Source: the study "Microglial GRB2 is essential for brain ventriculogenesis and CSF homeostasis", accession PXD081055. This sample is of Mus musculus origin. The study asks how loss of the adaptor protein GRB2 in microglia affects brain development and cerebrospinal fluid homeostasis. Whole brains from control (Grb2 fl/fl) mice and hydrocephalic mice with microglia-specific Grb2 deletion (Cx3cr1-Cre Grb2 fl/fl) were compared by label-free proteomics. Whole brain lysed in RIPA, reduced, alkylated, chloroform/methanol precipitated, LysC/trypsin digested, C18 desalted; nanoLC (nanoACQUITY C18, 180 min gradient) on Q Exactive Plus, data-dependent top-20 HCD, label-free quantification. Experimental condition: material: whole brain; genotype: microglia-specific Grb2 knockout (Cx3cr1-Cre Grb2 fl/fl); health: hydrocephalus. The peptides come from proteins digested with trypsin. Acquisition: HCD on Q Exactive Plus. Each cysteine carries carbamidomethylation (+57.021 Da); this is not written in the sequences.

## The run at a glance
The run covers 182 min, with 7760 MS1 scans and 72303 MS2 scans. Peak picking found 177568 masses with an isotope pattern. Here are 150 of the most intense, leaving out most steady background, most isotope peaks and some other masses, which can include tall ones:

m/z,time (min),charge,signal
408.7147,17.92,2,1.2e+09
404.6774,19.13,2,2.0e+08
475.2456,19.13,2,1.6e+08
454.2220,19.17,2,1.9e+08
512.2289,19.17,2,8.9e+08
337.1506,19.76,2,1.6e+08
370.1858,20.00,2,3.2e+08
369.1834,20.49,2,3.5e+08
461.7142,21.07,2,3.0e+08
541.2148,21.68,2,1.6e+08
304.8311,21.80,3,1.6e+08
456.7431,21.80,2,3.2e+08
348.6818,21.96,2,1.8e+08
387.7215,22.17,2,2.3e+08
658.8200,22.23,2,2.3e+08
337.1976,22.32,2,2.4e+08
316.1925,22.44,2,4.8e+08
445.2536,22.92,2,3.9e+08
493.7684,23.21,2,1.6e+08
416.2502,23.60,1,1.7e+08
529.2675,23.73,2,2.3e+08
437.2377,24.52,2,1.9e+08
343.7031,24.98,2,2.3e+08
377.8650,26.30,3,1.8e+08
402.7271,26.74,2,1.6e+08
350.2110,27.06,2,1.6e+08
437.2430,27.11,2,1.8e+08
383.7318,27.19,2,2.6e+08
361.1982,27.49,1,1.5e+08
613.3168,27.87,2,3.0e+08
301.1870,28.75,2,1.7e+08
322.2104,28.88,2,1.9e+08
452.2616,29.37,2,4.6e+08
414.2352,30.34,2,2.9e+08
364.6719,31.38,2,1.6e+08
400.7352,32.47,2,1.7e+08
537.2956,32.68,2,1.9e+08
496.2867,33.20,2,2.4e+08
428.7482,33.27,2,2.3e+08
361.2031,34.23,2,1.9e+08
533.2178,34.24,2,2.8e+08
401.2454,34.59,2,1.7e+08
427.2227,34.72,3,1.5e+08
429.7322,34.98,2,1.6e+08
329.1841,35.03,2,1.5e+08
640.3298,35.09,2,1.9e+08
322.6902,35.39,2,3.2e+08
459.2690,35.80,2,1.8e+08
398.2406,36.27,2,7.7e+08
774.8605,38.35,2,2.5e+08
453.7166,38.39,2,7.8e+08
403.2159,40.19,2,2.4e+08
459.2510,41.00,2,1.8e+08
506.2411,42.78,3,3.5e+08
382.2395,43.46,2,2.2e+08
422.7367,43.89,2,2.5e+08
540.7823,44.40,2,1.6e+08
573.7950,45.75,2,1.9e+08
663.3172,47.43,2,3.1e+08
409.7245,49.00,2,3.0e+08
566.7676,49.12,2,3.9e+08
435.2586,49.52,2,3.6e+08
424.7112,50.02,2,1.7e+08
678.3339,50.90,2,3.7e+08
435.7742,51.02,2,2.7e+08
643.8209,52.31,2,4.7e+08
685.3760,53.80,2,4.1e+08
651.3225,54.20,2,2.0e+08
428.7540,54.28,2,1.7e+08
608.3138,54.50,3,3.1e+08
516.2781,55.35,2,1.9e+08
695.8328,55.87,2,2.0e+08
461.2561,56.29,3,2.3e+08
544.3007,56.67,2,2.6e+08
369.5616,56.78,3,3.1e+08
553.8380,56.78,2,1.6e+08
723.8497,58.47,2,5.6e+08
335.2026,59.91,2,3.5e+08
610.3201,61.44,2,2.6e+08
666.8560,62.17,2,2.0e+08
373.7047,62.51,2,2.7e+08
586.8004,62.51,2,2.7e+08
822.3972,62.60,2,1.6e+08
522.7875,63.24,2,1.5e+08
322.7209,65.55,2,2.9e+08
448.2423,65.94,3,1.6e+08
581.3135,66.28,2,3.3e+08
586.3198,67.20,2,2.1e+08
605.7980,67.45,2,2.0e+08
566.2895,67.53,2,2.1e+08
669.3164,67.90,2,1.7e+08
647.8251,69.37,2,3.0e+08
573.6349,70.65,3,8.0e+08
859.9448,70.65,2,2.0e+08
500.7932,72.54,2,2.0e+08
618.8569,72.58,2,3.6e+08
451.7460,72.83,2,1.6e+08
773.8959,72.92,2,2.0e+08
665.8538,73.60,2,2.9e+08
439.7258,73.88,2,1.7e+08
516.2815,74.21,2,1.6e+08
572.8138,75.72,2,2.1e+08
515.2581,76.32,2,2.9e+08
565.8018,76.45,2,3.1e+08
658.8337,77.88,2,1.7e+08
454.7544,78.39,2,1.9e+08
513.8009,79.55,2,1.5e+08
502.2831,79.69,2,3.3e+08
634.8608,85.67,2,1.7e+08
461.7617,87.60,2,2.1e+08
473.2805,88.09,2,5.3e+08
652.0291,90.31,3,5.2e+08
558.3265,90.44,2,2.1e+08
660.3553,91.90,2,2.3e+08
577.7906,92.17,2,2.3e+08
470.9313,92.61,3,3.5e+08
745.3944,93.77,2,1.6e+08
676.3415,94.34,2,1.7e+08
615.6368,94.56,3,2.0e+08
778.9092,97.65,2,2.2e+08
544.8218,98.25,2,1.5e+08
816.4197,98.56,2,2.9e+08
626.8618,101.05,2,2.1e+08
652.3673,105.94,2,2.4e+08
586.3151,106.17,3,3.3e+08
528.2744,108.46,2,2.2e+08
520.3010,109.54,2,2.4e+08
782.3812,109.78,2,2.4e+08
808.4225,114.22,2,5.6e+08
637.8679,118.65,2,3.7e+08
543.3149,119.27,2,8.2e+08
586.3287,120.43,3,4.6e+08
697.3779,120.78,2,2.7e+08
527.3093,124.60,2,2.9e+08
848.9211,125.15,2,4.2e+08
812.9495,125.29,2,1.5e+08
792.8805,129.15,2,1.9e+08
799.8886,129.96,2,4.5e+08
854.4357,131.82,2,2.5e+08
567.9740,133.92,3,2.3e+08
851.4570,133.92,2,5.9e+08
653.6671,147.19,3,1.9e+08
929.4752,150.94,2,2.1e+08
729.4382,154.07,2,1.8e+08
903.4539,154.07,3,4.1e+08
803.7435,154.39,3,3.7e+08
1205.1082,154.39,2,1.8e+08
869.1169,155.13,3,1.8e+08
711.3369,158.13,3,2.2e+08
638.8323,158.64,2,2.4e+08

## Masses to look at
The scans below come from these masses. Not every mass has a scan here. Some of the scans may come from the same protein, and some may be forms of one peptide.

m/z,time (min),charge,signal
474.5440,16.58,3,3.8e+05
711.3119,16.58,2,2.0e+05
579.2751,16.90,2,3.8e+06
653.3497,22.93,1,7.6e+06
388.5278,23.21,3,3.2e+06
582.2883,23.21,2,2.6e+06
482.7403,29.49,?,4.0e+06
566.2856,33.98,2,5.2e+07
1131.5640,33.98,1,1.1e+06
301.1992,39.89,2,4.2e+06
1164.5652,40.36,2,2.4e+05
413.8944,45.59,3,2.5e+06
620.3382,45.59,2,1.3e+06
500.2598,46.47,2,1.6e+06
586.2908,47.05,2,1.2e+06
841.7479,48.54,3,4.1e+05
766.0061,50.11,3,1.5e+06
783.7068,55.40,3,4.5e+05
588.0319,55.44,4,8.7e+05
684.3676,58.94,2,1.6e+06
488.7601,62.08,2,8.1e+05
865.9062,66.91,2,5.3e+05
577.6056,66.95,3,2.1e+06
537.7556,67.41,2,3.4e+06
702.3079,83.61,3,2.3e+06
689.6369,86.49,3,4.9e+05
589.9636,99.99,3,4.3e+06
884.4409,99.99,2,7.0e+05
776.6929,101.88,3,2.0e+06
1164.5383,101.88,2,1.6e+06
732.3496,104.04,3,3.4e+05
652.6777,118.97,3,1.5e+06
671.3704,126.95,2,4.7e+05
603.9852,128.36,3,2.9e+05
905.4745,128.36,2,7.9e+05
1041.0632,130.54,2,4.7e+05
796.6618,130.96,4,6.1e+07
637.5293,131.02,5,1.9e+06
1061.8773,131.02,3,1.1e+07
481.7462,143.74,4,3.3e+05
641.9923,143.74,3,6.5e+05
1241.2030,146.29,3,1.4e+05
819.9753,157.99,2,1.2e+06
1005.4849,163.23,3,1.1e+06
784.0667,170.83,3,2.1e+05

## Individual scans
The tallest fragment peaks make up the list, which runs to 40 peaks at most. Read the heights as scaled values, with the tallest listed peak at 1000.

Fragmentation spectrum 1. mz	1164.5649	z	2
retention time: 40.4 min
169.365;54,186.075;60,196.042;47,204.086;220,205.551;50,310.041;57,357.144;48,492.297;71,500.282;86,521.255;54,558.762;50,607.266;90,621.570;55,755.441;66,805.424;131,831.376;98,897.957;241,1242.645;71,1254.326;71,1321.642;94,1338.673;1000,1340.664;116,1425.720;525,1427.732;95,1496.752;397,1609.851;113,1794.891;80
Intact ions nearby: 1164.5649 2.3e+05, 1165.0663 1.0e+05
Assigned peaks:
y5: 500.282
y7: 755.441
y13: 1338.673
y14: 1425.720
y15: 1496.752
y16: 1609.851
y16²⁺: 805.424
y18: 1794.891
y18²⁺: 897.957
b9: 831.376
y13-NH3: 1321.642
Candidate: ASSATDGQLASPGENGEVRPGQAK with an M+1 precursor, 90%
Protein: Protein kinase C epsilon type (Prkce, P16054)

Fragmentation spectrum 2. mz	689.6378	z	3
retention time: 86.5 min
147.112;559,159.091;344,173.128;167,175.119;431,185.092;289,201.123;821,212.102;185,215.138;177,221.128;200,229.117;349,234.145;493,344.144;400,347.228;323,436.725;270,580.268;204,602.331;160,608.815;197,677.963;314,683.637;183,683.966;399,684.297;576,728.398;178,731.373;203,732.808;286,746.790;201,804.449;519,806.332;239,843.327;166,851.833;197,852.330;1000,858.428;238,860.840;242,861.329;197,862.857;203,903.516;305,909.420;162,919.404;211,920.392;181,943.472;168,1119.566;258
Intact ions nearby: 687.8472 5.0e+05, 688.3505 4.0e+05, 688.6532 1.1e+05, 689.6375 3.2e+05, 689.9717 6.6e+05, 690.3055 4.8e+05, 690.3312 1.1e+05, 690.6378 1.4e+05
Assigned peaks:
y1: 147.112
y2: 234.145
y3: 347.228
y15²⁺: 862.857
y16²⁺: 919.404
y13-NH3²⁺: 732.808
b2-H2O: 212.102
p-H2O³⁺: 683.637
p-NH3³⁺: 683.966
p-NH3³⁺ 13C: 684.297
Candidate: QTIENSQGAYQEAFDISK with a calcium ion in place of two protons (+37.947 Da) (unlocalised), 40%
Protein: 14-3-3 protein theta (Ywhaq, P68254), if the peptide is right

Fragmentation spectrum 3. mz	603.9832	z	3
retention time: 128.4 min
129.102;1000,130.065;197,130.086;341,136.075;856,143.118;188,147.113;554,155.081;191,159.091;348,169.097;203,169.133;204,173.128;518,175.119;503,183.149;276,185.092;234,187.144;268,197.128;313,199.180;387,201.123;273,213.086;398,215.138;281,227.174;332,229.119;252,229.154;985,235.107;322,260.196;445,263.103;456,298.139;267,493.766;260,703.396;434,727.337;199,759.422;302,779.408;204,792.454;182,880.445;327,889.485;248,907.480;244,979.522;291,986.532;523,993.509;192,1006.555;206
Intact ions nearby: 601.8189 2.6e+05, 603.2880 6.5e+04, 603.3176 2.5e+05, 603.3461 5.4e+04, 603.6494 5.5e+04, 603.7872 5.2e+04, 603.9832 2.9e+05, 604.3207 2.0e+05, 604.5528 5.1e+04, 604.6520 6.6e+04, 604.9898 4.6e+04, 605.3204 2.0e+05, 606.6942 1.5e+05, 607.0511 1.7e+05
Assigned peaks:
y1: 147.113
y2: 260.196
y6: 703.396
y8: 986.532
y8²⁺: 493.766
b2: 155.081
y1-H2O: 129.102
y1-NH3: 130.086
internal-PAE: 298.139
internal-PWTNID: 727.337
immonium W: 159.091
Candidate: GPASTPAELPWTNIDLK, 90%
Protein: Tectonin beta-propeller repeat-containing protein 1 (Tecpr1, Q80VP0)

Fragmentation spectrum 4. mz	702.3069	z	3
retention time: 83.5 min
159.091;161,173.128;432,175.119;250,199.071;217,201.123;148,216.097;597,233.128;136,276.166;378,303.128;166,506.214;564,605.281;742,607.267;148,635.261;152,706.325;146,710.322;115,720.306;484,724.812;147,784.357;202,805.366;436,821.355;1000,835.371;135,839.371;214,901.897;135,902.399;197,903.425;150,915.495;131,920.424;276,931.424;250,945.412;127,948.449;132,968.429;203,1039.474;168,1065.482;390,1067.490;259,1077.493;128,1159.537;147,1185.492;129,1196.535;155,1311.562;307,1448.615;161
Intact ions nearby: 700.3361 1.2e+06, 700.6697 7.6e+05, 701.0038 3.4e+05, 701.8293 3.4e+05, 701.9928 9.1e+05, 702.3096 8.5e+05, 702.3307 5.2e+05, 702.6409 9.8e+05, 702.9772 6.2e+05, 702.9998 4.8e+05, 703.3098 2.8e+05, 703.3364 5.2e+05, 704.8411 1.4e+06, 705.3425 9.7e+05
Assigned peaks:
y1: 175.119
y4: 506.214
y5: 605.281
y6: 720.306
y7: 821.355
y8: 920.424
y9: 1067.490
y10: 1196.535
y11: 1311.562
y12: 1448.615
y12²⁺: 724.812
y15²⁺: 901.897
y16²⁺: 945.412
b2: 216.097
b3: 303.128
b10: 1185.492
b2-NH3: 199.071
internal-VT-CO: 173.128
internal-VT: 201.123
immonium W: 159.091
y15²⁺ 13C: 902.399
Candidate: TNSPAWHDEFVTDVCNGR, 99%
Protein: Protein kinase C epsilon type (Prkce, P16054)

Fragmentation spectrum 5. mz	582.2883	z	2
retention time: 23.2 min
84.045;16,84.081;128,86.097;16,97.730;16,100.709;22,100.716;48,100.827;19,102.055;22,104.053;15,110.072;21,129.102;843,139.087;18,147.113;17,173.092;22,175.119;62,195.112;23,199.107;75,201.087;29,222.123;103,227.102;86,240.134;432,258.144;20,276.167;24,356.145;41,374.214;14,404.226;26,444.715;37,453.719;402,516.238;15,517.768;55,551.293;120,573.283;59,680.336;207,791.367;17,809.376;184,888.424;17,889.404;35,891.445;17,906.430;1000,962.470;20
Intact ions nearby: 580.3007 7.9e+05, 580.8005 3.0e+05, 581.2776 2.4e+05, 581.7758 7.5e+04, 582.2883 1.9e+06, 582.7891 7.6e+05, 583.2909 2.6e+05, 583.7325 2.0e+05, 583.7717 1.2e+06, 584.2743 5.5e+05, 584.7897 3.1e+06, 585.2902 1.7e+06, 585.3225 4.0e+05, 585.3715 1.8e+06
Assigned peaks:
y1: 175.119
y2: 276.167
y3: 404.226
y4: 551.293
y5: 680.336
y6: 809.376
y7: 906.430
y7²⁺: 453.719
y8²⁺: 517.768
b2: 258.144
y6-H2O: 791.367
y7-NH3: 889.404
b2-H2O: 240.134
a1: 102.055
p-H2O²⁺: 573.283
internal-PE-CO: 199.107
internal-PE: 227.102
internal-PEE: 356.145
immonium E-H2O: 84.045
immonium K-NH3: 84.081
Candidate: EKPEEFQTR, 99%
Protein: Catenin alpha-2 (Ctnna2, Q61301)

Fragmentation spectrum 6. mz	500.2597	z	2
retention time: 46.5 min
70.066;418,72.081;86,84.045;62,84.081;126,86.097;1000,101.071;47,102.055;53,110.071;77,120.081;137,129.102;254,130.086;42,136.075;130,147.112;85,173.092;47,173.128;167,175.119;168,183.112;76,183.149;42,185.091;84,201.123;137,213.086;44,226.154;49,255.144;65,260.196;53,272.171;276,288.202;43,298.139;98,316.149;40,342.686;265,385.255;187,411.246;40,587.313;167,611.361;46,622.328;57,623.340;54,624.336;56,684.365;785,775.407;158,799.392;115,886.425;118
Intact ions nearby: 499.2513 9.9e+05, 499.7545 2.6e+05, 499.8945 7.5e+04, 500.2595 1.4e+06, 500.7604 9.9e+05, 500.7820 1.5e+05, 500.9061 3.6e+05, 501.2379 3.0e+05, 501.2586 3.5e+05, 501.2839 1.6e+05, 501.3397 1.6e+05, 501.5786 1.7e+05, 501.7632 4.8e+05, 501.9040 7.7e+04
Assigned peaks:
y1: 175.119
y2: 272.171
y3: 385.255
y5: 587.313
y6: 684.365
y6²⁺: 342.686
y7: 799.392
y8: 886.425
b2: 201.123
b3: 316.149
y2-NH3: 255.144
b2-H2O: 183.112
b3-H2O: 298.139
a2: 173.128
internal-PS: 185.091
internal-DP: 213.086
immonium P: 70.066
immonium L/I: 86.097
Candidate: LSDPSDLPR, 99%
Protein: Exocyst complex component 5 (Exoc5, Q3TPX4)

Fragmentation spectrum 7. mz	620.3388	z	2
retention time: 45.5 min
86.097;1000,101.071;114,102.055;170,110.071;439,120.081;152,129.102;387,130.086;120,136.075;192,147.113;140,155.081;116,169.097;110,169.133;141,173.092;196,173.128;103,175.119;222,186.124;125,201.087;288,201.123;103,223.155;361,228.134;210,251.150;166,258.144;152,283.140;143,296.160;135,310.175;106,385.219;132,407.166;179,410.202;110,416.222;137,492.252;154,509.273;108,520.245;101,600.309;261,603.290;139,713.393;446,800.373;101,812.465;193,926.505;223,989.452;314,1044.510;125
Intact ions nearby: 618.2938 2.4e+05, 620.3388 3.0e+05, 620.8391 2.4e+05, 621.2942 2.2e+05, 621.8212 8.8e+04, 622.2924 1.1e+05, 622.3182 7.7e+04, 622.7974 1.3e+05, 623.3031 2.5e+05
Assigned peaks:
y1: 147.113
y3: 385.219
y5: 600.309
y6: 713.393
y7: 812.465
y8: 926.505
b2: 201.087
y1-H2O: 129.102
y1-NH3: 130.086
b3-H2O: 296.160
b4-H2O: 410.202
b5-H2O: 509.273
a1: 102.055
a2: 173.092
internal-LN: 228.134
immonium L/I: 86.097
immonium H: 110.071
Candidate: EALNVINTHTK, 99%
Protein: Signal recognition particle subunit SRP72 (Srp72, F8VQC1)

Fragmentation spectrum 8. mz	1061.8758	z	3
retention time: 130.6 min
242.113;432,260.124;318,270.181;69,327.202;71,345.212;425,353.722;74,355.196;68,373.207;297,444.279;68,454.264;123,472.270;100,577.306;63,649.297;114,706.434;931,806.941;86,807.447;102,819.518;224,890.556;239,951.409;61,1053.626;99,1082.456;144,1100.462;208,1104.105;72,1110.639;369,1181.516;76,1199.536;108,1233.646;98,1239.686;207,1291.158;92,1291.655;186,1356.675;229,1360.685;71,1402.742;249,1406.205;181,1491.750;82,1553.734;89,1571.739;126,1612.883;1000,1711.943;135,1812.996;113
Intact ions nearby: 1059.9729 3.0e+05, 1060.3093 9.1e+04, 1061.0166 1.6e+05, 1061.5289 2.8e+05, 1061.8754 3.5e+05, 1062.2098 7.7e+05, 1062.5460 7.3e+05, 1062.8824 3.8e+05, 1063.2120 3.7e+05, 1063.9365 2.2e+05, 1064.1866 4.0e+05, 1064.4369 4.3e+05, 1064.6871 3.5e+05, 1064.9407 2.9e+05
Assigned peaks:
y6: 706.434
y6²⁺: 353.722
y7: 819.518
y8: 890.556
y9: 1053.626
y10: 1110.639
y11: 1239.686
y12: 1402.742
y14: 1612.883
y14²⁺: 806.941
y15: 1711.943
y16: 1812.996
y20²⁺: 1104.105
y23²⁺: 1233.646
y24²⁺: 1291.158
y26²⁺: 1406.205
b3: 260.124
b4: 373.207
b5: 472.270
b16: 1571.739
y6-NH3²⁺: 345.212
b3-H2O: 242.113
b4-H2O: 355.196
b5-H2O: 454.264
b16-H2O: 1553.734
a5: 444.279
internal-GIV: 270.181
y14²⁺ 13C: 807.447
y24²⁺ 13C: 1291.655
Candidate: TTGIVMDSGDGVTHTVPIYEGYALPHAILR, 99%
Protein: Actin, cytoplasmic 2 (Actg1, P63260) (or a close relative)

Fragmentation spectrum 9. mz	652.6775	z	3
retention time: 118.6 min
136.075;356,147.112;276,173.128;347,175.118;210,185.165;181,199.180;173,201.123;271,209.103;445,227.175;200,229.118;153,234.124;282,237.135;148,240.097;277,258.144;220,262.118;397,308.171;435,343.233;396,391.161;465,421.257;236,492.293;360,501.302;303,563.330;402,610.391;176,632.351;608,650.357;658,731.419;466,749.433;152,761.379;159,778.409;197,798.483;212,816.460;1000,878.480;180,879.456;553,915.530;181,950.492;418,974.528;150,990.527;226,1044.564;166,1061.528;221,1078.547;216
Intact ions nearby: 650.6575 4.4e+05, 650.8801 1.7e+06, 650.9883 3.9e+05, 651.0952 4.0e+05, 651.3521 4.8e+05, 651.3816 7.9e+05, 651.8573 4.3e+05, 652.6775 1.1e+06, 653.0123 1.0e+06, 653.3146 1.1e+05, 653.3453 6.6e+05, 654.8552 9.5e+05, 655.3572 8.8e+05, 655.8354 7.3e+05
Assigned peaks:
y1: 147.112
y6: 778.409
y7: 879.456
y8: 950.492
y9: 1078.547
b2: 209.103
b3: 308.171
b4: 421.257
b5: 492.293
b6: 563.330
b7: 650.357
b8: 749.433
b9: 878.480
y2-H2O: 258.144
y6-NH3: 761.379
y9-NH3: 1061.528
b7-H2O: 632.351
b8-H2O: 731.419
internal-VE-CO: 201.123
internal-VE: 229.118
internal-NF-CO: 234.124
internal-HV: 237.135
internal-NF: 262.118
Candidate: AHVLAASVEQATQNFLEK, 99%
Protein: Catenin alpha-2 (Ctnna2, Q61301)

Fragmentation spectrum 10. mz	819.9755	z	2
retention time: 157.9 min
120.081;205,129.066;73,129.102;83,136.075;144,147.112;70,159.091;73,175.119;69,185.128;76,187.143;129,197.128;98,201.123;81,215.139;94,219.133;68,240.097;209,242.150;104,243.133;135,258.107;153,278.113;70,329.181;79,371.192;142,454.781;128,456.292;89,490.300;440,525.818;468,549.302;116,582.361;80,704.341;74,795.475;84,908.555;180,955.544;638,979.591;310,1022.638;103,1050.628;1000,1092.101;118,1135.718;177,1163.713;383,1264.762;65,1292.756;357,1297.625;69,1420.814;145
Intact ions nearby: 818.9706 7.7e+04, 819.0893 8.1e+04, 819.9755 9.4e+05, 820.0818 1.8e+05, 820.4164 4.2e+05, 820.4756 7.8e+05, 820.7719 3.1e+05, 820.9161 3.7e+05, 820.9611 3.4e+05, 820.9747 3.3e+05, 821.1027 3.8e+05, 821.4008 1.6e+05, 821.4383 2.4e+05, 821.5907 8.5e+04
Assigned peaks:
y2: 219.133
b4: 456.292
b7: 795.475
b8: 908.555
b8²⁺: 454.781
b9: 979.591
b9²⁺: 490.300
b10: 1050.628
b10²⁺: 525.818
b11: 1163.713
b11²⁺: 582.361
b12: 1292.756
b13: 1420.814
y2-H2O: 201.123
y3-H2O: 329.181
a10: 1022.638
a11: 1135.718
a12: 1264.762
internal-LA: 185.128
internal-EL-CO: 215.139
internal-EQ-H2O: 240.097
internal-QL: 242.150
internal-EL: 243.133
internal-EQ: 258.107
internal-IEQ: 371.192
Candidate: SVLRPELLAAIEQLS, 99%
Protein: UBX domain-containing protein 6 (Ubxn6, Q99PL6)

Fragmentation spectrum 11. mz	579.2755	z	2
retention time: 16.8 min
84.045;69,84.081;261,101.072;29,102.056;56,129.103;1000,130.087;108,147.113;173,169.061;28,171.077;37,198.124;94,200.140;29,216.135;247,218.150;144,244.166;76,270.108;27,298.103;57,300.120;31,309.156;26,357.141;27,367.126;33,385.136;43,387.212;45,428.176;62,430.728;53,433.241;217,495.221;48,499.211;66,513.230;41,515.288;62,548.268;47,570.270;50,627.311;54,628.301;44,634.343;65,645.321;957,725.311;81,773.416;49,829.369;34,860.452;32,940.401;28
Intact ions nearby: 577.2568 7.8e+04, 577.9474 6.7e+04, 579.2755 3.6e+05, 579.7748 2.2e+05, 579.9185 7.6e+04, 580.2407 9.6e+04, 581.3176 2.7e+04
Assigned peaks:
y1: 147.113
y2: 218.150
y4: 433.241
y5: 548.268
y6: 645.321
y7: 773.416
y7²⁺: 387.212
y8: 860.452
y8²⁺: 430.728
b2: 169.061
b3: 298.103
b4: 385.136
b5: 513.230
b7: 725.311
b9: 940.401
y1-H2O: 129.103
y1-NH3: 130.087
y2-H2O: 200.140
y6-H2O: 627.311
y6-NH3: 628.301
b4-H2O: 367.126
b5-H2O: 495.221
a1: 84.045
a3: 270.108
a4: 357.141
p-H2O²⁺: 570.270
internal-SK-H2O: 198.124
internal-SK: 216.135
internal-PDS: 300.120
internal-PDSQ: 428.176
immonium K-NH3: 84.081
immonium Q: 101.072
immonium E: 102.056
Candidate: [-17.0265]-QGESKPDSQAK, 99%
Protein: Transcription elongation factor A protein-like 5 (Tceal5, Q8CCT4) (or a close relative)

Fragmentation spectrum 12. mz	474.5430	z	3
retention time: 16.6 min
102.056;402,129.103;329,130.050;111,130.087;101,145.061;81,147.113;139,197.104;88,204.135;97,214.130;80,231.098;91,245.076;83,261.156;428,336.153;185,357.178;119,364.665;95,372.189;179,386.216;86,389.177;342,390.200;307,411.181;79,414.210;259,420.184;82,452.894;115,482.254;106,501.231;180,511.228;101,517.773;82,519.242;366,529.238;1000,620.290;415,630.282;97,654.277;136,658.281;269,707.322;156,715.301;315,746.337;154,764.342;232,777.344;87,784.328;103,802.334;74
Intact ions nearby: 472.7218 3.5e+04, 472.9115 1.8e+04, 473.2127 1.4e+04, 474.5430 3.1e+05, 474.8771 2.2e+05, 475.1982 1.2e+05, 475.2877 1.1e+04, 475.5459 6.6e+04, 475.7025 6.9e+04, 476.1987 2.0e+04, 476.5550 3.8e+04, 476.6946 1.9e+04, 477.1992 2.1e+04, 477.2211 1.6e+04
Assigned peaks:
y1: 147.113
y2: 204.135
y3: 261.156
y4: 390.200
y5: 519.242
y6: 620.290
y7: 707.322
y8: 764.342
b2: 214.130
b4: 414.210
b5: 529.238
b6: 658.281
b7: 715.301
b8: 802.334
y1-H2O: 129.103
y1-NH3: 130.087
y4-H2O: 372.189
y5-H2O: 501.231
y8-H2O: 746.337
b2-NH3: 197.104
b5-H2O: 511.228
b8-H2O: 784.328
a4: 386.216
a6: 630.282
internal-GS: 145.061
internal-TE: 231.098
internal-ED: 245.076
immonium E: 102.056
Candidate: GRAEDEGSTEEGGK, 99%
Protein: Transcription elongation factor A protein-like 5 (Tceal5, Q8CCT4)

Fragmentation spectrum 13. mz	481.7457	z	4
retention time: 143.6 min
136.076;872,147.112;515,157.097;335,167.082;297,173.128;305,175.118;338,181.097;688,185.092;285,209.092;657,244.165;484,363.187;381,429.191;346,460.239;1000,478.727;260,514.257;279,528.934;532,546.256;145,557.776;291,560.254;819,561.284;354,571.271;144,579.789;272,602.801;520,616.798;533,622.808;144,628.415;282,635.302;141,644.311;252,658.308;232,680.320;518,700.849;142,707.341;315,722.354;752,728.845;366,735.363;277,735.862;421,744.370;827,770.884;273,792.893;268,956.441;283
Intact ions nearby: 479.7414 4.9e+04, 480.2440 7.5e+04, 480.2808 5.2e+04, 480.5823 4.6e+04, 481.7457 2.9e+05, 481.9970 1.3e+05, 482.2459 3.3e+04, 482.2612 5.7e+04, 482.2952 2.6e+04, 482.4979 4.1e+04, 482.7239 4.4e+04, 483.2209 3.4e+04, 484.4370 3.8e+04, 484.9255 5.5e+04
Assigned peaks:
y1: 147.112
y3: 363.187
y4: 460.239
y5: 561.284
y11²⁺: 644.311
y12²⁺: 700.849
y13²⁺: 744.370
y14²⁺: 792.893
y11-H2O²⁺: 635.302
y13-H2O²⁺: 735.363
y13-NH3²⁺: 735.862
b2-H2O: 209.092
b9-H2O: 956.441
immonium Y: 136.076
Candidate: EPLPSLEAVYLITPSEK and a calcium ion in place of two protons (+37.947 Da), position not fixed by the fragments, 90%
Protein: Syntaxin-binding protein 1 (Stxbp1, O08599)

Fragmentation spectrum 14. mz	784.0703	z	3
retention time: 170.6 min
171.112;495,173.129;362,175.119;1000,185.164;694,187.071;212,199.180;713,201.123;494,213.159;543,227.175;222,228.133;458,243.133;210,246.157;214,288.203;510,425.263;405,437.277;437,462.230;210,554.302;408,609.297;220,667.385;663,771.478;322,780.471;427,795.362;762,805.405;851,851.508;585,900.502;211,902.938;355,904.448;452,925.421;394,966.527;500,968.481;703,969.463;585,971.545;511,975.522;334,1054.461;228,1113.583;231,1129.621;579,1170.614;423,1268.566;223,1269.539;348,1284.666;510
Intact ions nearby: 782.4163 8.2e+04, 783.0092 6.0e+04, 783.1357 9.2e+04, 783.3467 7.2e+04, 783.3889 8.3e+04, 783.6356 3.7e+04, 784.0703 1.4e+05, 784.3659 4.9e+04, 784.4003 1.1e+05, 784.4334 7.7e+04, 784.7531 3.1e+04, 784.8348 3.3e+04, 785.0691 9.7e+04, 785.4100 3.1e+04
Assigned peaks:
y1: 175.119
y2: 288.203
y3: 425.263
y4: 554.302
y5: 667.385
y6: 780.471
y7: 851.508
y8: 966.527
y10: 1170.614
y11: 1284.666
b2: 171.112
b3: 228.133
y15-NH3²⁺: 902.938
Candidate: AVGSTLQDFFNGFDALLEHIR, 90%
Protein: Guanylate cyclase soluble subunit alpha-2 (Gucy1a2, F8VQK3)

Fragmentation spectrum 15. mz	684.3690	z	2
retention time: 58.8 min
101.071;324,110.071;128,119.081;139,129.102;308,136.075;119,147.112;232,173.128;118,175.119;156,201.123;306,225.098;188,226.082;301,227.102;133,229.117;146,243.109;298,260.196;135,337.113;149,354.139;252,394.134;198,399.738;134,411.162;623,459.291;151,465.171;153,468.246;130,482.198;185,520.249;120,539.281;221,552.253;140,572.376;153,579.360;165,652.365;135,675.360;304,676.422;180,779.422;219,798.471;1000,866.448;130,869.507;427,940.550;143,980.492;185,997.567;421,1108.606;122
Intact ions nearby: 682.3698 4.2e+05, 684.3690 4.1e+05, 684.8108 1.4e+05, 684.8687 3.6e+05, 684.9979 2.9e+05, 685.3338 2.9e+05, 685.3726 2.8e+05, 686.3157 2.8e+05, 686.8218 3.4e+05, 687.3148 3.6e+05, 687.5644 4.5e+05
Assigned peaks:
y1: 147.112
y2: 260.196
y4: 459.291
y5: 572.376
y7: 798.471
y7²⁺: 399.738
y8: 869.507
y9: 940.550
y10: 997.567
b2: 243.109
y1-H2O: 129.102
y11-NH3: 1108.606
b2-H2O: 225.098
b2-NH3: 226.082
b3-NH3: 354.139
b4-NH3: 411.162
b5-NH3: 482.198
b6-H2O: 552.253
a1: 101.071
p-H2O²⁺: 675.360
internal-PE: 227.102
internal-PEIQ: 468.246
internal-PEIQA: 539.281
internal-PEIQAL: 652.365
Candidate: QNQGAAPEIQALK, 99%
Protein: Protein Hook homolog 3 (Hook3, Q8BUK6)

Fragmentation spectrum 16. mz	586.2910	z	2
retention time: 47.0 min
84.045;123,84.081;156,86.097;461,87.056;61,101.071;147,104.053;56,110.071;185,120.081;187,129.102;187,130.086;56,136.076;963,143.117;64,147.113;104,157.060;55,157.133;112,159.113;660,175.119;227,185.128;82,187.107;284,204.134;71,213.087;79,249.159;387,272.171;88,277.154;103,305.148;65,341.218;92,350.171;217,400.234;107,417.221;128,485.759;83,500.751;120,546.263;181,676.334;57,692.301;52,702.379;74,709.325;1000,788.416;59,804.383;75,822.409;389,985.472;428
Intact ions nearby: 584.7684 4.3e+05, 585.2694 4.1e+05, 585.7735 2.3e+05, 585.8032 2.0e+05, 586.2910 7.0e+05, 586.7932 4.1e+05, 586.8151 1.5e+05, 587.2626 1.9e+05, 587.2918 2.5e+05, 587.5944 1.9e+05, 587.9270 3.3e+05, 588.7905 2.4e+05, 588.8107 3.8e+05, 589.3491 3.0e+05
Assigned peaks:
y1: 175.119
y3: 417.221
y4: 546.263
y5: 709.325
y6: 822.409
y7: 985.472
b2: 187.107
b3: 350.171
y5-NH3: 692.301
a2: 159.113
internal-YI-CO: 249.159
internal-YI: 277.154
immonium E-H2O: 84.045
immonium L/I: 86.097
immonium N: 87.056
immonium Q: 101.071
immonium Y: 136.076
Candidate: SVYIYENQR, 99%
Protein: Tectonin beta-propeller repeat-containing protein 1 (Tecpr1, Q80VP0)

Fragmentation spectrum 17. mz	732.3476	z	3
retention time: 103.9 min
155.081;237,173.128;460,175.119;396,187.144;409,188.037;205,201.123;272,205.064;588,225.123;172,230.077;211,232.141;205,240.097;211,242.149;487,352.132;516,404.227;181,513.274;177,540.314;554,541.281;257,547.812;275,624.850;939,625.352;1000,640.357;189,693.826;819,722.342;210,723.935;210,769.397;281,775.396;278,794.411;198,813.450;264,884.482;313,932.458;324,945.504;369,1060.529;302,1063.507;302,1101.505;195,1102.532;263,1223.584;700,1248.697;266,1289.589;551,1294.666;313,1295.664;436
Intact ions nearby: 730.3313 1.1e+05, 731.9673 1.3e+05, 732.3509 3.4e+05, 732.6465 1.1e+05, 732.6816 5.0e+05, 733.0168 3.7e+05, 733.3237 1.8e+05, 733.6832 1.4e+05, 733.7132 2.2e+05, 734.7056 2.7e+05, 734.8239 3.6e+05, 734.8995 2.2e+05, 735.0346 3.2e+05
Assigned peaks:
y1: 175.119
y4: 404.227
y5: 541.281
y6: 640.357
y7: 769.397
y8: 932.458
y9: 1063.507
y11: 1289.589
y12²⁺: 693.826
y13²⁺: 722.342
b2: 205.064
b3: 352.132
Candidate: GM[+15.9949]FLISSGPPEMYEVHAASR, 99%
Protein: Rho guanine nucleotide exchange factor 2 (Arhgef2, Q60875)

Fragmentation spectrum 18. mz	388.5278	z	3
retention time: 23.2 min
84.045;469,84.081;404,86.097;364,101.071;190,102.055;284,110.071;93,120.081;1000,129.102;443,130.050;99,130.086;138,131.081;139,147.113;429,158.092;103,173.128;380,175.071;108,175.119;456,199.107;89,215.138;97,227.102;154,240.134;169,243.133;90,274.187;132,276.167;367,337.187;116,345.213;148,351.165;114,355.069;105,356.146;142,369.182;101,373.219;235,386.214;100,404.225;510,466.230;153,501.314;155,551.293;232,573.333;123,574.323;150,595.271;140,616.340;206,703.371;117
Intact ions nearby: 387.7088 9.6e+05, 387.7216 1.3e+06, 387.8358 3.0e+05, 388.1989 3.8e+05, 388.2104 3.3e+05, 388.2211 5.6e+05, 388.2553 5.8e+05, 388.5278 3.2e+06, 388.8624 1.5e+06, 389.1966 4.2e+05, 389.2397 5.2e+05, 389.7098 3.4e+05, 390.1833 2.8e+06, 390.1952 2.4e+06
The same neutral mass as scan 5, in a different charge state and at about the same time. Shared peaks include that scan's y1, y2, y3 and y4.
Assigned peaks:
y1: 175.119
y2: 276.167
y3: 404.225
y4: 551.293
y1-NH3: 158.092
y3-H2O: 386.214
b2-H2O: 240.134
b3-H2O: 337.187
b4-H2O: 466.230
b5-H2O: 595.271
a1: 102.055
internal-PE-CO: 199.107
internal-PE: 227.102
internal-PEE: 356.146
immonium E-H2O: 84.045
immonium K-NH3: 84.081
immonium Q: 101.071
immonium F: 120.081
Candidate: EKPEEFQTR, 99%
Protein: Catenin alpha-2 (Ctnna2, Q61301)

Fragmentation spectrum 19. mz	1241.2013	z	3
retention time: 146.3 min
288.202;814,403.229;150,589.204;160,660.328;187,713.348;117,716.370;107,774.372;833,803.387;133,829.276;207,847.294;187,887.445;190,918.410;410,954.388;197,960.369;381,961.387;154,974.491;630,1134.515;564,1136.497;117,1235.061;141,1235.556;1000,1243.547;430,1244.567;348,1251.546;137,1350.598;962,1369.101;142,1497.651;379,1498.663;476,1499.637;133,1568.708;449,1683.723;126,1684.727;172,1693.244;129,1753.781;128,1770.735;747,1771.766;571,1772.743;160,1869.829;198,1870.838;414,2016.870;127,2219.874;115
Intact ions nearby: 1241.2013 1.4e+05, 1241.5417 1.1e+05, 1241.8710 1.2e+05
Assigned peaks:
y2: 288.202
y3: 403.229
y5: 660.328
y6: 774.372
y7: 887.445
y8: 974.491
y9: 1134.515
y10: 1235.556
y11: 1350.598
y12: 1497.651
y13: 1568.708
y14: 1683.723
y15: 1770.735
y16: 1869.829
y17: 2016.870
y22²⁺: 1243.547
b5: 589.204
b7: 847.294
b8: 960.369
y22-NH3²⁺: 1235.061
b7-H2O: 829.276
y12 13C: 1498.663
y14 13C: 1684.727
y16 13C: 1870.838
Candidate: SQEDEEEISTSPGVSEFVSDAFDTCSLNQEDLR with an M+1 precursor, 99%
Protein: Synapse-associated protein 1 (Syap1, Q9D5V6)

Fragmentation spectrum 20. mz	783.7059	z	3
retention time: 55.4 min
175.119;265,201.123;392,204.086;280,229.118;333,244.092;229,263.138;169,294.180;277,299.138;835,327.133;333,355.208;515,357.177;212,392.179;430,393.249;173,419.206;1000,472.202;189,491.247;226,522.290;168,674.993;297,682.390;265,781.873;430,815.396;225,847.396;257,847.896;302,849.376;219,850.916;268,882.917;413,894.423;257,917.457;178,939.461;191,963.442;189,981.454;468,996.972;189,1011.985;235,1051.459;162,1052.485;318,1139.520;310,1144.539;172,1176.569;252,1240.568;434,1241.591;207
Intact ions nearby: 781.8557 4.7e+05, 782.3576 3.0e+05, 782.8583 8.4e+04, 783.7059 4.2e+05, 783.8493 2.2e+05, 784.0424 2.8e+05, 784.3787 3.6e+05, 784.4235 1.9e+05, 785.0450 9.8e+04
Assigned peaks:
y1: 175.119
y3: 419.206
y14²⁺: 781.873
y15²⁺: 847.396
y16²⁺: 882.917
y17²⁺: 939.461
y18²⁺: 996.972
b2: 229.118
b3: 357.177
b4: 472.202
y3-CH4SO: 355.208
y15-CH4SO²⁺: 815.396
y16-CH4SO²⁺: 850.916
y19-NH3²⁺: 1052.485
a2: 201.123
y15²⁺ 13C: 847.896
Candidate: VEQDLAMGTDAEGEKIKDPM[+15.9949]R, 90%
Protein: Syntaxin-binding protein 1 (Stxbp1, O08599)
Further peaks fit a co-eluting peptide: YYTSASGDEM[+15.9949]VSLK (2+), giving b2 327.133, y8 894.423, y9 981.454, y11 1139.520, y12 1240.568

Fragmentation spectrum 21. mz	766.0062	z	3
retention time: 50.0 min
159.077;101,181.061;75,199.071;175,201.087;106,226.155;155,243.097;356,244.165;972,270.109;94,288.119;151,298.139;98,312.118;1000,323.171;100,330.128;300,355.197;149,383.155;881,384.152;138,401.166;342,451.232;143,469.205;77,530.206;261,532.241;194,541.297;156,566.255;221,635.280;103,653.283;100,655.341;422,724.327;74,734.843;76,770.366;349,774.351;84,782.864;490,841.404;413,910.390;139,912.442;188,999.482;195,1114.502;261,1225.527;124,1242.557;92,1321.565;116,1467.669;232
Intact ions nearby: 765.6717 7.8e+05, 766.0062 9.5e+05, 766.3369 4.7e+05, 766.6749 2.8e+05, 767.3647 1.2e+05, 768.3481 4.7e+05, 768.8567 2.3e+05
Assigned peaks: no assignments
Candidate: unassigned

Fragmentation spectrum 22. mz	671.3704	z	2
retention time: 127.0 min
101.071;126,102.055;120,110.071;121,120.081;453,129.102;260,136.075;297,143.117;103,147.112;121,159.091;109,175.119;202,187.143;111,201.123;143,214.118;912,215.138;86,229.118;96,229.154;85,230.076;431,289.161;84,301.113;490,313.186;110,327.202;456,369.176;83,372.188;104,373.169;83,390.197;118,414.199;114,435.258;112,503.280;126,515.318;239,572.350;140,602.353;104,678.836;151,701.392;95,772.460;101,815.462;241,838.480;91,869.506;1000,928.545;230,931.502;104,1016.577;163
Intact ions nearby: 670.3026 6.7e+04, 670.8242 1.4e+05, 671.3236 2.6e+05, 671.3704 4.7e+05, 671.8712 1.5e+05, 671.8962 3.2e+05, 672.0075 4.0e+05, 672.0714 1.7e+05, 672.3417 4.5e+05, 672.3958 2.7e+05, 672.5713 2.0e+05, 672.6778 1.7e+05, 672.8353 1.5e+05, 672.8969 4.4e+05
Assigned peaks:
y1: 147.112
y3: 390.197
y4: 503.280
y7: 815.462
y8: 928.545
b2: 230.076
b3: 301.113
b4: 414.199
y1-H2O: 129.102
y3-H2O: 372.188
y3-NH3: 373.169
internal-LAQ: 313.186
immonium Q: 101.071
Candidate: DNALLAQLIQDK, 99%
Protein: Syntaxin-binding protein 1 (Stxbp1, O08599)

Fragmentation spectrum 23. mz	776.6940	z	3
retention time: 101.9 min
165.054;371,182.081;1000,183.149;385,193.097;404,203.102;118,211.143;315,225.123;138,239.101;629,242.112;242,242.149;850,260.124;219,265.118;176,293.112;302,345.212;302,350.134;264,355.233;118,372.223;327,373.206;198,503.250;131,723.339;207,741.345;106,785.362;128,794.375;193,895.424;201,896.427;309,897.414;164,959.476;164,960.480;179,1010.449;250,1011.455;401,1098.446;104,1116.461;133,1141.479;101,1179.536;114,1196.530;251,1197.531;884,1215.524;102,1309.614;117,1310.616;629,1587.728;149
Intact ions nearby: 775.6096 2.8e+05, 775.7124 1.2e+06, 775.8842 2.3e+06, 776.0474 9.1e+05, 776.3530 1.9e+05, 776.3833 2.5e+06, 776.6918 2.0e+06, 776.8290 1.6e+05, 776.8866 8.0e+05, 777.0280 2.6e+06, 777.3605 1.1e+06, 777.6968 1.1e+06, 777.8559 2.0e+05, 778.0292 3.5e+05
Assigned peaks:
y1: 182.081
y2: 239.101
y6: 741.345
b2: 203.102
b3: 260.124
b4: 373.206
b16: 1587.728
b16²⁺: 794.375
y3-H2O: 350.134
y6-H2O: 723.339
b3-H2O: 242.112
b16-H2O²⁺: 785.362
a4: 345.212
internal-PIYE: 503.250
Candidate: TTGIVM[+15.9949]DSGDGVTHTVPIYEGY, 90%
Protein: Actin, cytoplasmic 2 (Actg1, P63260) (or a close relative)

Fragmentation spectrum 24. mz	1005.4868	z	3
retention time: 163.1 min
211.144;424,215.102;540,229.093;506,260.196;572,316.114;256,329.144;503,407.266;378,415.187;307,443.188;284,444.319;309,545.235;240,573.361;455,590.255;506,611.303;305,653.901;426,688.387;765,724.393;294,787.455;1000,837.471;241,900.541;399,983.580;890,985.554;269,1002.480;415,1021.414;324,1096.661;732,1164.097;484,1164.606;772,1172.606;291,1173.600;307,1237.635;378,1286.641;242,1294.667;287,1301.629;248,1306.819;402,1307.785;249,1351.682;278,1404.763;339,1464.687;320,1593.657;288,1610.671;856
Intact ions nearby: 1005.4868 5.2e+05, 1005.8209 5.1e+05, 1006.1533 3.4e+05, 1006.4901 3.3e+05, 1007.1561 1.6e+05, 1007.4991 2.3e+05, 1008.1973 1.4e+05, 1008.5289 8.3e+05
Assigned peaks:
y2: 260.196
y4: 444.319
y5: 573.361
y6: 688.387
y7: 787.455
y8: 900.541
y12: 1404.763
y21²⁺: 1286.641
b2: 215.102
b3: 329.144
b4: 443.188
b5: 590.255
b13: 1610.671
y9-H3PO4: 983.580
y10-H3PO4: 1096.661
y12-H3PO4²⁺: 653.901
y21-H3PO4²⁺: 1237.635
y22-H3PO4²⁺: 1294.667
y23-H3PO4²⁺: 1351.682
internal-PI: 211.144
internal-NN: 229.093
internal-DEA: 316.114
Candidate: DVNNFDQDFTREEPILT[+79.9663]LVDEAIIK, 98%
Protein: Protein kinase C epsilon type (Prkce, P16054)

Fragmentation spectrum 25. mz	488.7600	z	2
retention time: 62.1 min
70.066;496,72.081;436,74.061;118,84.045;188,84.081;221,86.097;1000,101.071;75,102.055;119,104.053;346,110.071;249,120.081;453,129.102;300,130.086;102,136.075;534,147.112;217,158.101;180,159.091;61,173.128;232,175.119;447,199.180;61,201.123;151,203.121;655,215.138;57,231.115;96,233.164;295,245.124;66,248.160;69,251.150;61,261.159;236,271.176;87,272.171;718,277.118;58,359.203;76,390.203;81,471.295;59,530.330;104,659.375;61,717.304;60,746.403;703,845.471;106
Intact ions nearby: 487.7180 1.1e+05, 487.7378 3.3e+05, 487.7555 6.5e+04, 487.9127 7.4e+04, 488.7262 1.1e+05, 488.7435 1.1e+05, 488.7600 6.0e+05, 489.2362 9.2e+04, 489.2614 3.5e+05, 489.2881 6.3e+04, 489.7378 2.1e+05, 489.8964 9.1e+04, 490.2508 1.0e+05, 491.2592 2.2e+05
Assigned peaks:
y1: 175.119
y4: 530.330
y5: 659.375
y6: 746.403
y7: 845.471
b2: 231.115
y2-NH3: 271.176
a2: 203.121
immonium V: 72.081
immonium E-H2O: 84.045
immonium L/I: 86.097
immonium E: 102.055
immonium M: 104.053
Candidate: MVSEELIR, 99%
Protein: Serine/threonine-protein kinase mTOR (Mtor, Q9JLN9)

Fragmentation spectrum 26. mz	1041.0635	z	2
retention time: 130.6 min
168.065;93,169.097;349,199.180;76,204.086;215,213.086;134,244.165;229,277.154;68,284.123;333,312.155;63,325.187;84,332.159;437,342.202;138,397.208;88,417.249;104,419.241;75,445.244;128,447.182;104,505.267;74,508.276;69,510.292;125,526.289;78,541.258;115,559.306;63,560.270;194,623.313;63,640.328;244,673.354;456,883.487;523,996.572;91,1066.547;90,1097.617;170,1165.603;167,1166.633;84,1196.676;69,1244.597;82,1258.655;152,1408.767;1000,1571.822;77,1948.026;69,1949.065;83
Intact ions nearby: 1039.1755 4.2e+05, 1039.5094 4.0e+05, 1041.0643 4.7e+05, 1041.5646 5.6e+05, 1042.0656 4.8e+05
Assigned peaks:
y2: 244.165
y5: 559.306
y8: 883.487
y9: 996.572
y10: 1097.617
y11: 1196.676
y14: 1571.822
b3: 342.202
b5: 510.292
b6: 673.354
b13: 1408.767
a2: 199.180
internal-PA: 169.097
internal-DP: 213.086
internal-DPA: 284.123
internal-PDV: 312.155
internal-PLN: 325.187
internal-PAY: 332.159
internal-LDPA: 397.208
internal-PDVTL: 526.289
internal-PLNSE: 541.258
internal-PLNSEV: 640.328
Candidate: ILDPAYPDVTLPLNSEVPK, 99%
Protein: Ubiquitin conjugation factor E4 B (Ube4b, Q9ES00)

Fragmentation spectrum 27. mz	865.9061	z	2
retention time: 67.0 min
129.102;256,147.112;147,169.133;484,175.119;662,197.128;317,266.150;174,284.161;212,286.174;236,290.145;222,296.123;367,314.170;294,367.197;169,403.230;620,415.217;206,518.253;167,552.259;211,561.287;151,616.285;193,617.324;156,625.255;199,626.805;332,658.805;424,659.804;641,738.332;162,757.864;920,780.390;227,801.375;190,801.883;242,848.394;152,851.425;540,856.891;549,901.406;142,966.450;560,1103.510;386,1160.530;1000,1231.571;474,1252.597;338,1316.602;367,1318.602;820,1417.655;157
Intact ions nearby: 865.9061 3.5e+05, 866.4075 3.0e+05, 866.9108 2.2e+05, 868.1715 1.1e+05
Assigned peaks:
y1: 175.119
y2: 290.145
y3: 403.230
y4: 518.253
y5: 617.324
y6: 780.390
y7: 851.425
y8: 966.450
y9: 1103.510
y9²⁺: 552.259
y10: 1160.530
y11: 1231.571
y11²⁺: 616.285
y12: 1318.602
y12²⁺: 659.804
y13: 1417.655
y14²⁺: 757.864
y15²⁺: 801.375
b3-H2O: 296.123
p-H2O²⁺: 856.891
internal-PV-CO: 169.133
internal-PV: 197.128
internal-SPV-H2O: 266.150
internal-SPV: 284.161
y15²⁺ 13C: 801.883
Candidate: ESPVSAGHDAYVDLDR, 99%
Protein: Protein Hook homolog 3 (Hook3, Q8BUK6)

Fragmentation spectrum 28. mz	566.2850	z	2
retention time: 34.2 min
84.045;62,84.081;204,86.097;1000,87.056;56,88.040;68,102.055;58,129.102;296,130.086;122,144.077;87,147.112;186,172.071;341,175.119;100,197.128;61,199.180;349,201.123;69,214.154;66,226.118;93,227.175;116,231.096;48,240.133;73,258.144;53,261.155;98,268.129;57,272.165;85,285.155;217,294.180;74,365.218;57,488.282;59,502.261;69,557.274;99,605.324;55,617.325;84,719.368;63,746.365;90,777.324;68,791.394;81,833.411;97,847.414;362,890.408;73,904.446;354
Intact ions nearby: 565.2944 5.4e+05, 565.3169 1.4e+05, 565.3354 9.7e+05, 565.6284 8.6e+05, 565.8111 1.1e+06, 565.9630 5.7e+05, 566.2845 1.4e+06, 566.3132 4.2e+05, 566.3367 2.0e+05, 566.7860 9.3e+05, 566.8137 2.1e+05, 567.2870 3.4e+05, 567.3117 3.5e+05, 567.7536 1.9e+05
Assigned peaks:
y1: 147.112
y2: 261.155
y4: 488.282
y5: 617.325
y6: 746.365
y7: 847.414
b2: 172.071
b3: 285.155
y1-H2O: 129.102
y1-NH3: 130.086
b3-NH3: 268.129
a1: 87.056
a2: 144.077
p-H2O²⁺: 557.274
internal-TE: 231.096
immonium E-H2O: 84.045
immonium K-NH3: 84.081
immonium L/I: 86.097
immonium E: 102.055
Candidate: NGITEENLNK, 99%
Protein: Syntaxin-binding protein 1 (Stxbp1, O08599)

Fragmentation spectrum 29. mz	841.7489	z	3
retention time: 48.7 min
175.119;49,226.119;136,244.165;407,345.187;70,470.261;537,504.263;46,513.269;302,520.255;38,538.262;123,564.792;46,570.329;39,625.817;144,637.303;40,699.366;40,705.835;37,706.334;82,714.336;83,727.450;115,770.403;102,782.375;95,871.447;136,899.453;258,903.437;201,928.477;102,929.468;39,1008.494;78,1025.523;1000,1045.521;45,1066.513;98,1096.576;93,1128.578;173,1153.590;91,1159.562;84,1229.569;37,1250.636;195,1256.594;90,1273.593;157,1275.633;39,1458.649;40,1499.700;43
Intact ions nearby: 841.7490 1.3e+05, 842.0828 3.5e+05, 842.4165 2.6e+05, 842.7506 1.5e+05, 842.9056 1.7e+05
Assigned peaks:
y2: 244.165
y4: 470.261
y9: 928.477
y10: 1025.523
y10²⁺: 513.269
y11: 1096.576
y12: 1153.590
y13: 1250.636
y13²⁺: 625.817
b5: 570.329
b6: 699.366
b7: 770.403
b8: 871.447
b10: 1045.521
b11: 1159.562
b12: 1273.593
b12²⁺: 637.303
b14²⁺: 714.336
y10-NH3: 1008.494
y10-H2O²⁺: 504.263
b12-NH3: 1256.594
b14-NH3²⁺: 705.835
internal-PGA: 226.119
Candidate: KELQAEATSSNNPGAPGTNSVPEPK, 99%
Protein: UBX domain-containing protein 6 (Ubxn6, Q99PL6)

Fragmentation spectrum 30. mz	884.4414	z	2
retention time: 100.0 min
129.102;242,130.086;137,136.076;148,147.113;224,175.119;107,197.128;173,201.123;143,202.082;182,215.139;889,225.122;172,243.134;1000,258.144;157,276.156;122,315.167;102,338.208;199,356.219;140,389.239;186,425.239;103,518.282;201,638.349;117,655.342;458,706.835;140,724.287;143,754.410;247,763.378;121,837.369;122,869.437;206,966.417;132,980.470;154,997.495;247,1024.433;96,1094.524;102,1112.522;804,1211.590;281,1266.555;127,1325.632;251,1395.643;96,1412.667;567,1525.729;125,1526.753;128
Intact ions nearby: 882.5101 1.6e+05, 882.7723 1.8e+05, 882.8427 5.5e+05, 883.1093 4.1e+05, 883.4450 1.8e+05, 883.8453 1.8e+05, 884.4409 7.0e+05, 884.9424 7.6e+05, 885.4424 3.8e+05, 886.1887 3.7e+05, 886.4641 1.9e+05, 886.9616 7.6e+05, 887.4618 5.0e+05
Assigned peaks:
y1: 147.113
y2: 276.156
y3: 389.239
y4: 518.282
y5: 655.342
y6: 754.410
y7: 869.437
y8: 997.495
y9: 1112.522
y10: 1211.590
y11: 1325.632
y12: 1412.667
y12²⁺: 706.835
y13²⁺: 763.378
b2: 243.134
b3: 356.219
y1-H2O: 129.102
y1-NH3: 130.086
y2-H2O: 258.144
y8-NH3: 980.470
y12-NH3: 1395.643
b2-H2O: 225.122
b3-H2O: 338.208
b4-H2O: 425.239
b6-H2O: 638.349
a2: 215.139
internal-LS: 201.123
internal-SN: 202.082
internal-LSN: 315.167
Candidate: ELLSNVDQDVHELEK, 99%
Protein: Rho guanine nucleotide exchange factor 2 (Arhgef2, Q60875)

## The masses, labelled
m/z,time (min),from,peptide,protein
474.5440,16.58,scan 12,GRAEDEGSTEEGGK,Tceal5
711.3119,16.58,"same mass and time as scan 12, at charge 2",GRAEDEGSTEEGGK,Tceal5
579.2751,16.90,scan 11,[-17.0265]-QGESKPDSQAK,Tceal5 (or a close relative)
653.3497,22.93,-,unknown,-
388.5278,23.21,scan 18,EKPEEFQTR,Ctnna2
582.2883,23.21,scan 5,EKPEEFQTR,Ctnna2
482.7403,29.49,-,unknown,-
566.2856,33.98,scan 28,NGITEENLNK,Stxbp1
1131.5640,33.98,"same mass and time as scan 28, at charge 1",NGITEENLNK,Stxbp1
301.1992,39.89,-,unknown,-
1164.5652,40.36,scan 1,ASSATDGQLASPGENGEVRPGQAK with an M+1 precursor,Prkce
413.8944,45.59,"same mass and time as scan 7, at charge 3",EALNVINTHTK,Srp72
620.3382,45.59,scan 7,EALNVINTHTK,Srp72
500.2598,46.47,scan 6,LSDPSDLPR,Exoc5
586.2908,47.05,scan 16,SVYIYENQR,Tecpr1
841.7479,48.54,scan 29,KELQAEATSSNNPGAPGTNSVPEPK,Ubxn6
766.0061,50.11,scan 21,unknown,-
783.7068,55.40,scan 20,VEQDLAMGTDAEGEKIKDPM[+15.9949]R,Stxbp1
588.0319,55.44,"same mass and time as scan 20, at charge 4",VEQDLAMGTDAEGEKIKDPM[+15.9949]R,Stxbp1
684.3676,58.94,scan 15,QNQGAAPEIQALK,Hook3
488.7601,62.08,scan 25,MVSEELIR,Mtor
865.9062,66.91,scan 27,ESPVSAGHDAYVDLDR,Hook3
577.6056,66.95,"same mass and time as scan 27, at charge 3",ESPVSAGHDAYVDLDR,Hook3
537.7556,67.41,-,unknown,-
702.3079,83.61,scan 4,TNSPAWHDEFVTDVCNGR,Prkce
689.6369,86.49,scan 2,"QTIENSQGAYQEAFDISK and a calcium ion in place of two protons (+37.947 Da), position not fixed by the fragments (only a guess)","Ywhaq, if the peptide is right"
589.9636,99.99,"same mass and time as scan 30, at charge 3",ELLSNVDQDVHELEK,Arhgef2
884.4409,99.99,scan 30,ELLSNVDQDVHELEK,Arhgef2
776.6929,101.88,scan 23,TTGIVM[+15.9949]DSGDGVTHTVPIYEGY,Actg1 (or a close relative)
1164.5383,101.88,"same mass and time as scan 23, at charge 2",TTGIVM[+15.9949]DSGDGVTHTVPIYEGY,Actg1 (or a close relative)
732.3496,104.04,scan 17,GM[+15.9949]FLISSGPPEMYEVHAASR,Arhgef2
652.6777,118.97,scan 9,AHVLAASVEQATQNFLEK,Ctnna2
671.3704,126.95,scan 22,DNALLAQLIQDK,Stxbp1
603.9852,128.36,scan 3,GPASTPAELPWTNIDLK,Tecpr1
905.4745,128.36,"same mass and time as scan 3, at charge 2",GPASTPAELPWTNIDLK,Tecpr1
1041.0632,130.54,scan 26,ILDPAYPDVTLPLNSEVPK,Ube4b
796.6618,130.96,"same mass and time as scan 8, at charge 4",TTGIVMDSGDGVTHTVPIYEGYALPHAILR,Actg1 (or a close relative)
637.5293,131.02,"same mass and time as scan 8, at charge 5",TTGIVMDSGDGVTHTVPIYEGYALPHAILR,Actg1 (or a close relative)
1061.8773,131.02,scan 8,TTGIVMDSGDGVTHTVPIYEGYALPHAILR,Actg1 (or a close relative)
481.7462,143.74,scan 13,EPLPSLEAVYLITPSEK with a calcium ion in place of two protons (+37.947 Da); the site is not settled,Stxbp1
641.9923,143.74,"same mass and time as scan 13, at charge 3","EPLPSLEAVYLITPSEK plus a calcium ion in place of two protons (+37.947 Da), site not determined",Stxbp1
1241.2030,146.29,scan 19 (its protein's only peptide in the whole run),SQEDEEEISTSPGVSEFVSDAFDTCSLNQEDLR with an M+1 precursor,Syap1 (rests on one peptide)
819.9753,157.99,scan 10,SVLRPELLAAIEQLS,Ubxn6
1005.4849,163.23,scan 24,DVNNFDQDFTREEPILT[+79.9663]LVDEAIIK,Prkce
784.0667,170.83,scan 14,AVGSTLQDFFNGFDALLEHIR,Gucy1a2

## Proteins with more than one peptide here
- Scans 1, 4 and 24: 3 peptides of Protein kinase C epsilon type (Prkce, P16054). These scans cover residues 60-77, 378-401 and 694-718 of its 737 residues.
- Scans 3 and 16: 2 peptides of Tectonin beta-propeller repeat-containing protein 1 (Tecpr1, Q80VP0). These scans cover residues 482-498 and 825-833 of its 1166 residues.
- Scans 5, 9 and 18: 2 peptides of Catenin alpha-2 (Ctnna2, Q61301). These scans cover residues 57-74 and 920-928 of its 953 residues.
- Scans 8 and 23: 2 peptides of Actin, cytoplasmic 2 (Actg1, P63260). These scans cover residues 148-177 of its 375 residues. Each could also come from a close relative.
- Scans 10 and 29: 2 peptides of UBX domain-containing protein 6 (Ubxn6, Q99PL6). These scans cover residues 85-109 and 428-442 of its 442 residues.
- Scans 11 and 12: 2 peptides of Transcription elongation factor A protein-like 5 (Tceal5, Q8CCT4). These scans cover residues 16-29 and 78-88 of its 200 residues. 1 of the peptides could also come from a close relative.
- Scans 13, 20, 22 and 28: 4 peptides of Syntaxin-binding protein 1 (Stxbp1, O08599). These scans cover residues 66-82, 197-208, 368-388 and 416-425 of its 594 residues.
- Scans 15 and 27: 2 peptides of Protein Hook homolog 3 (Hook3, Q8BUK6). These scans cover residues 161-176 and 622-634 of its 718 residues.
- Scans 17 and 30: 2 peptides of Rho guanine nucleotide exchange factor 2 (Arhgef2, Q60875). These scans cover residues 425-439 and 538-557 of its 985 residues.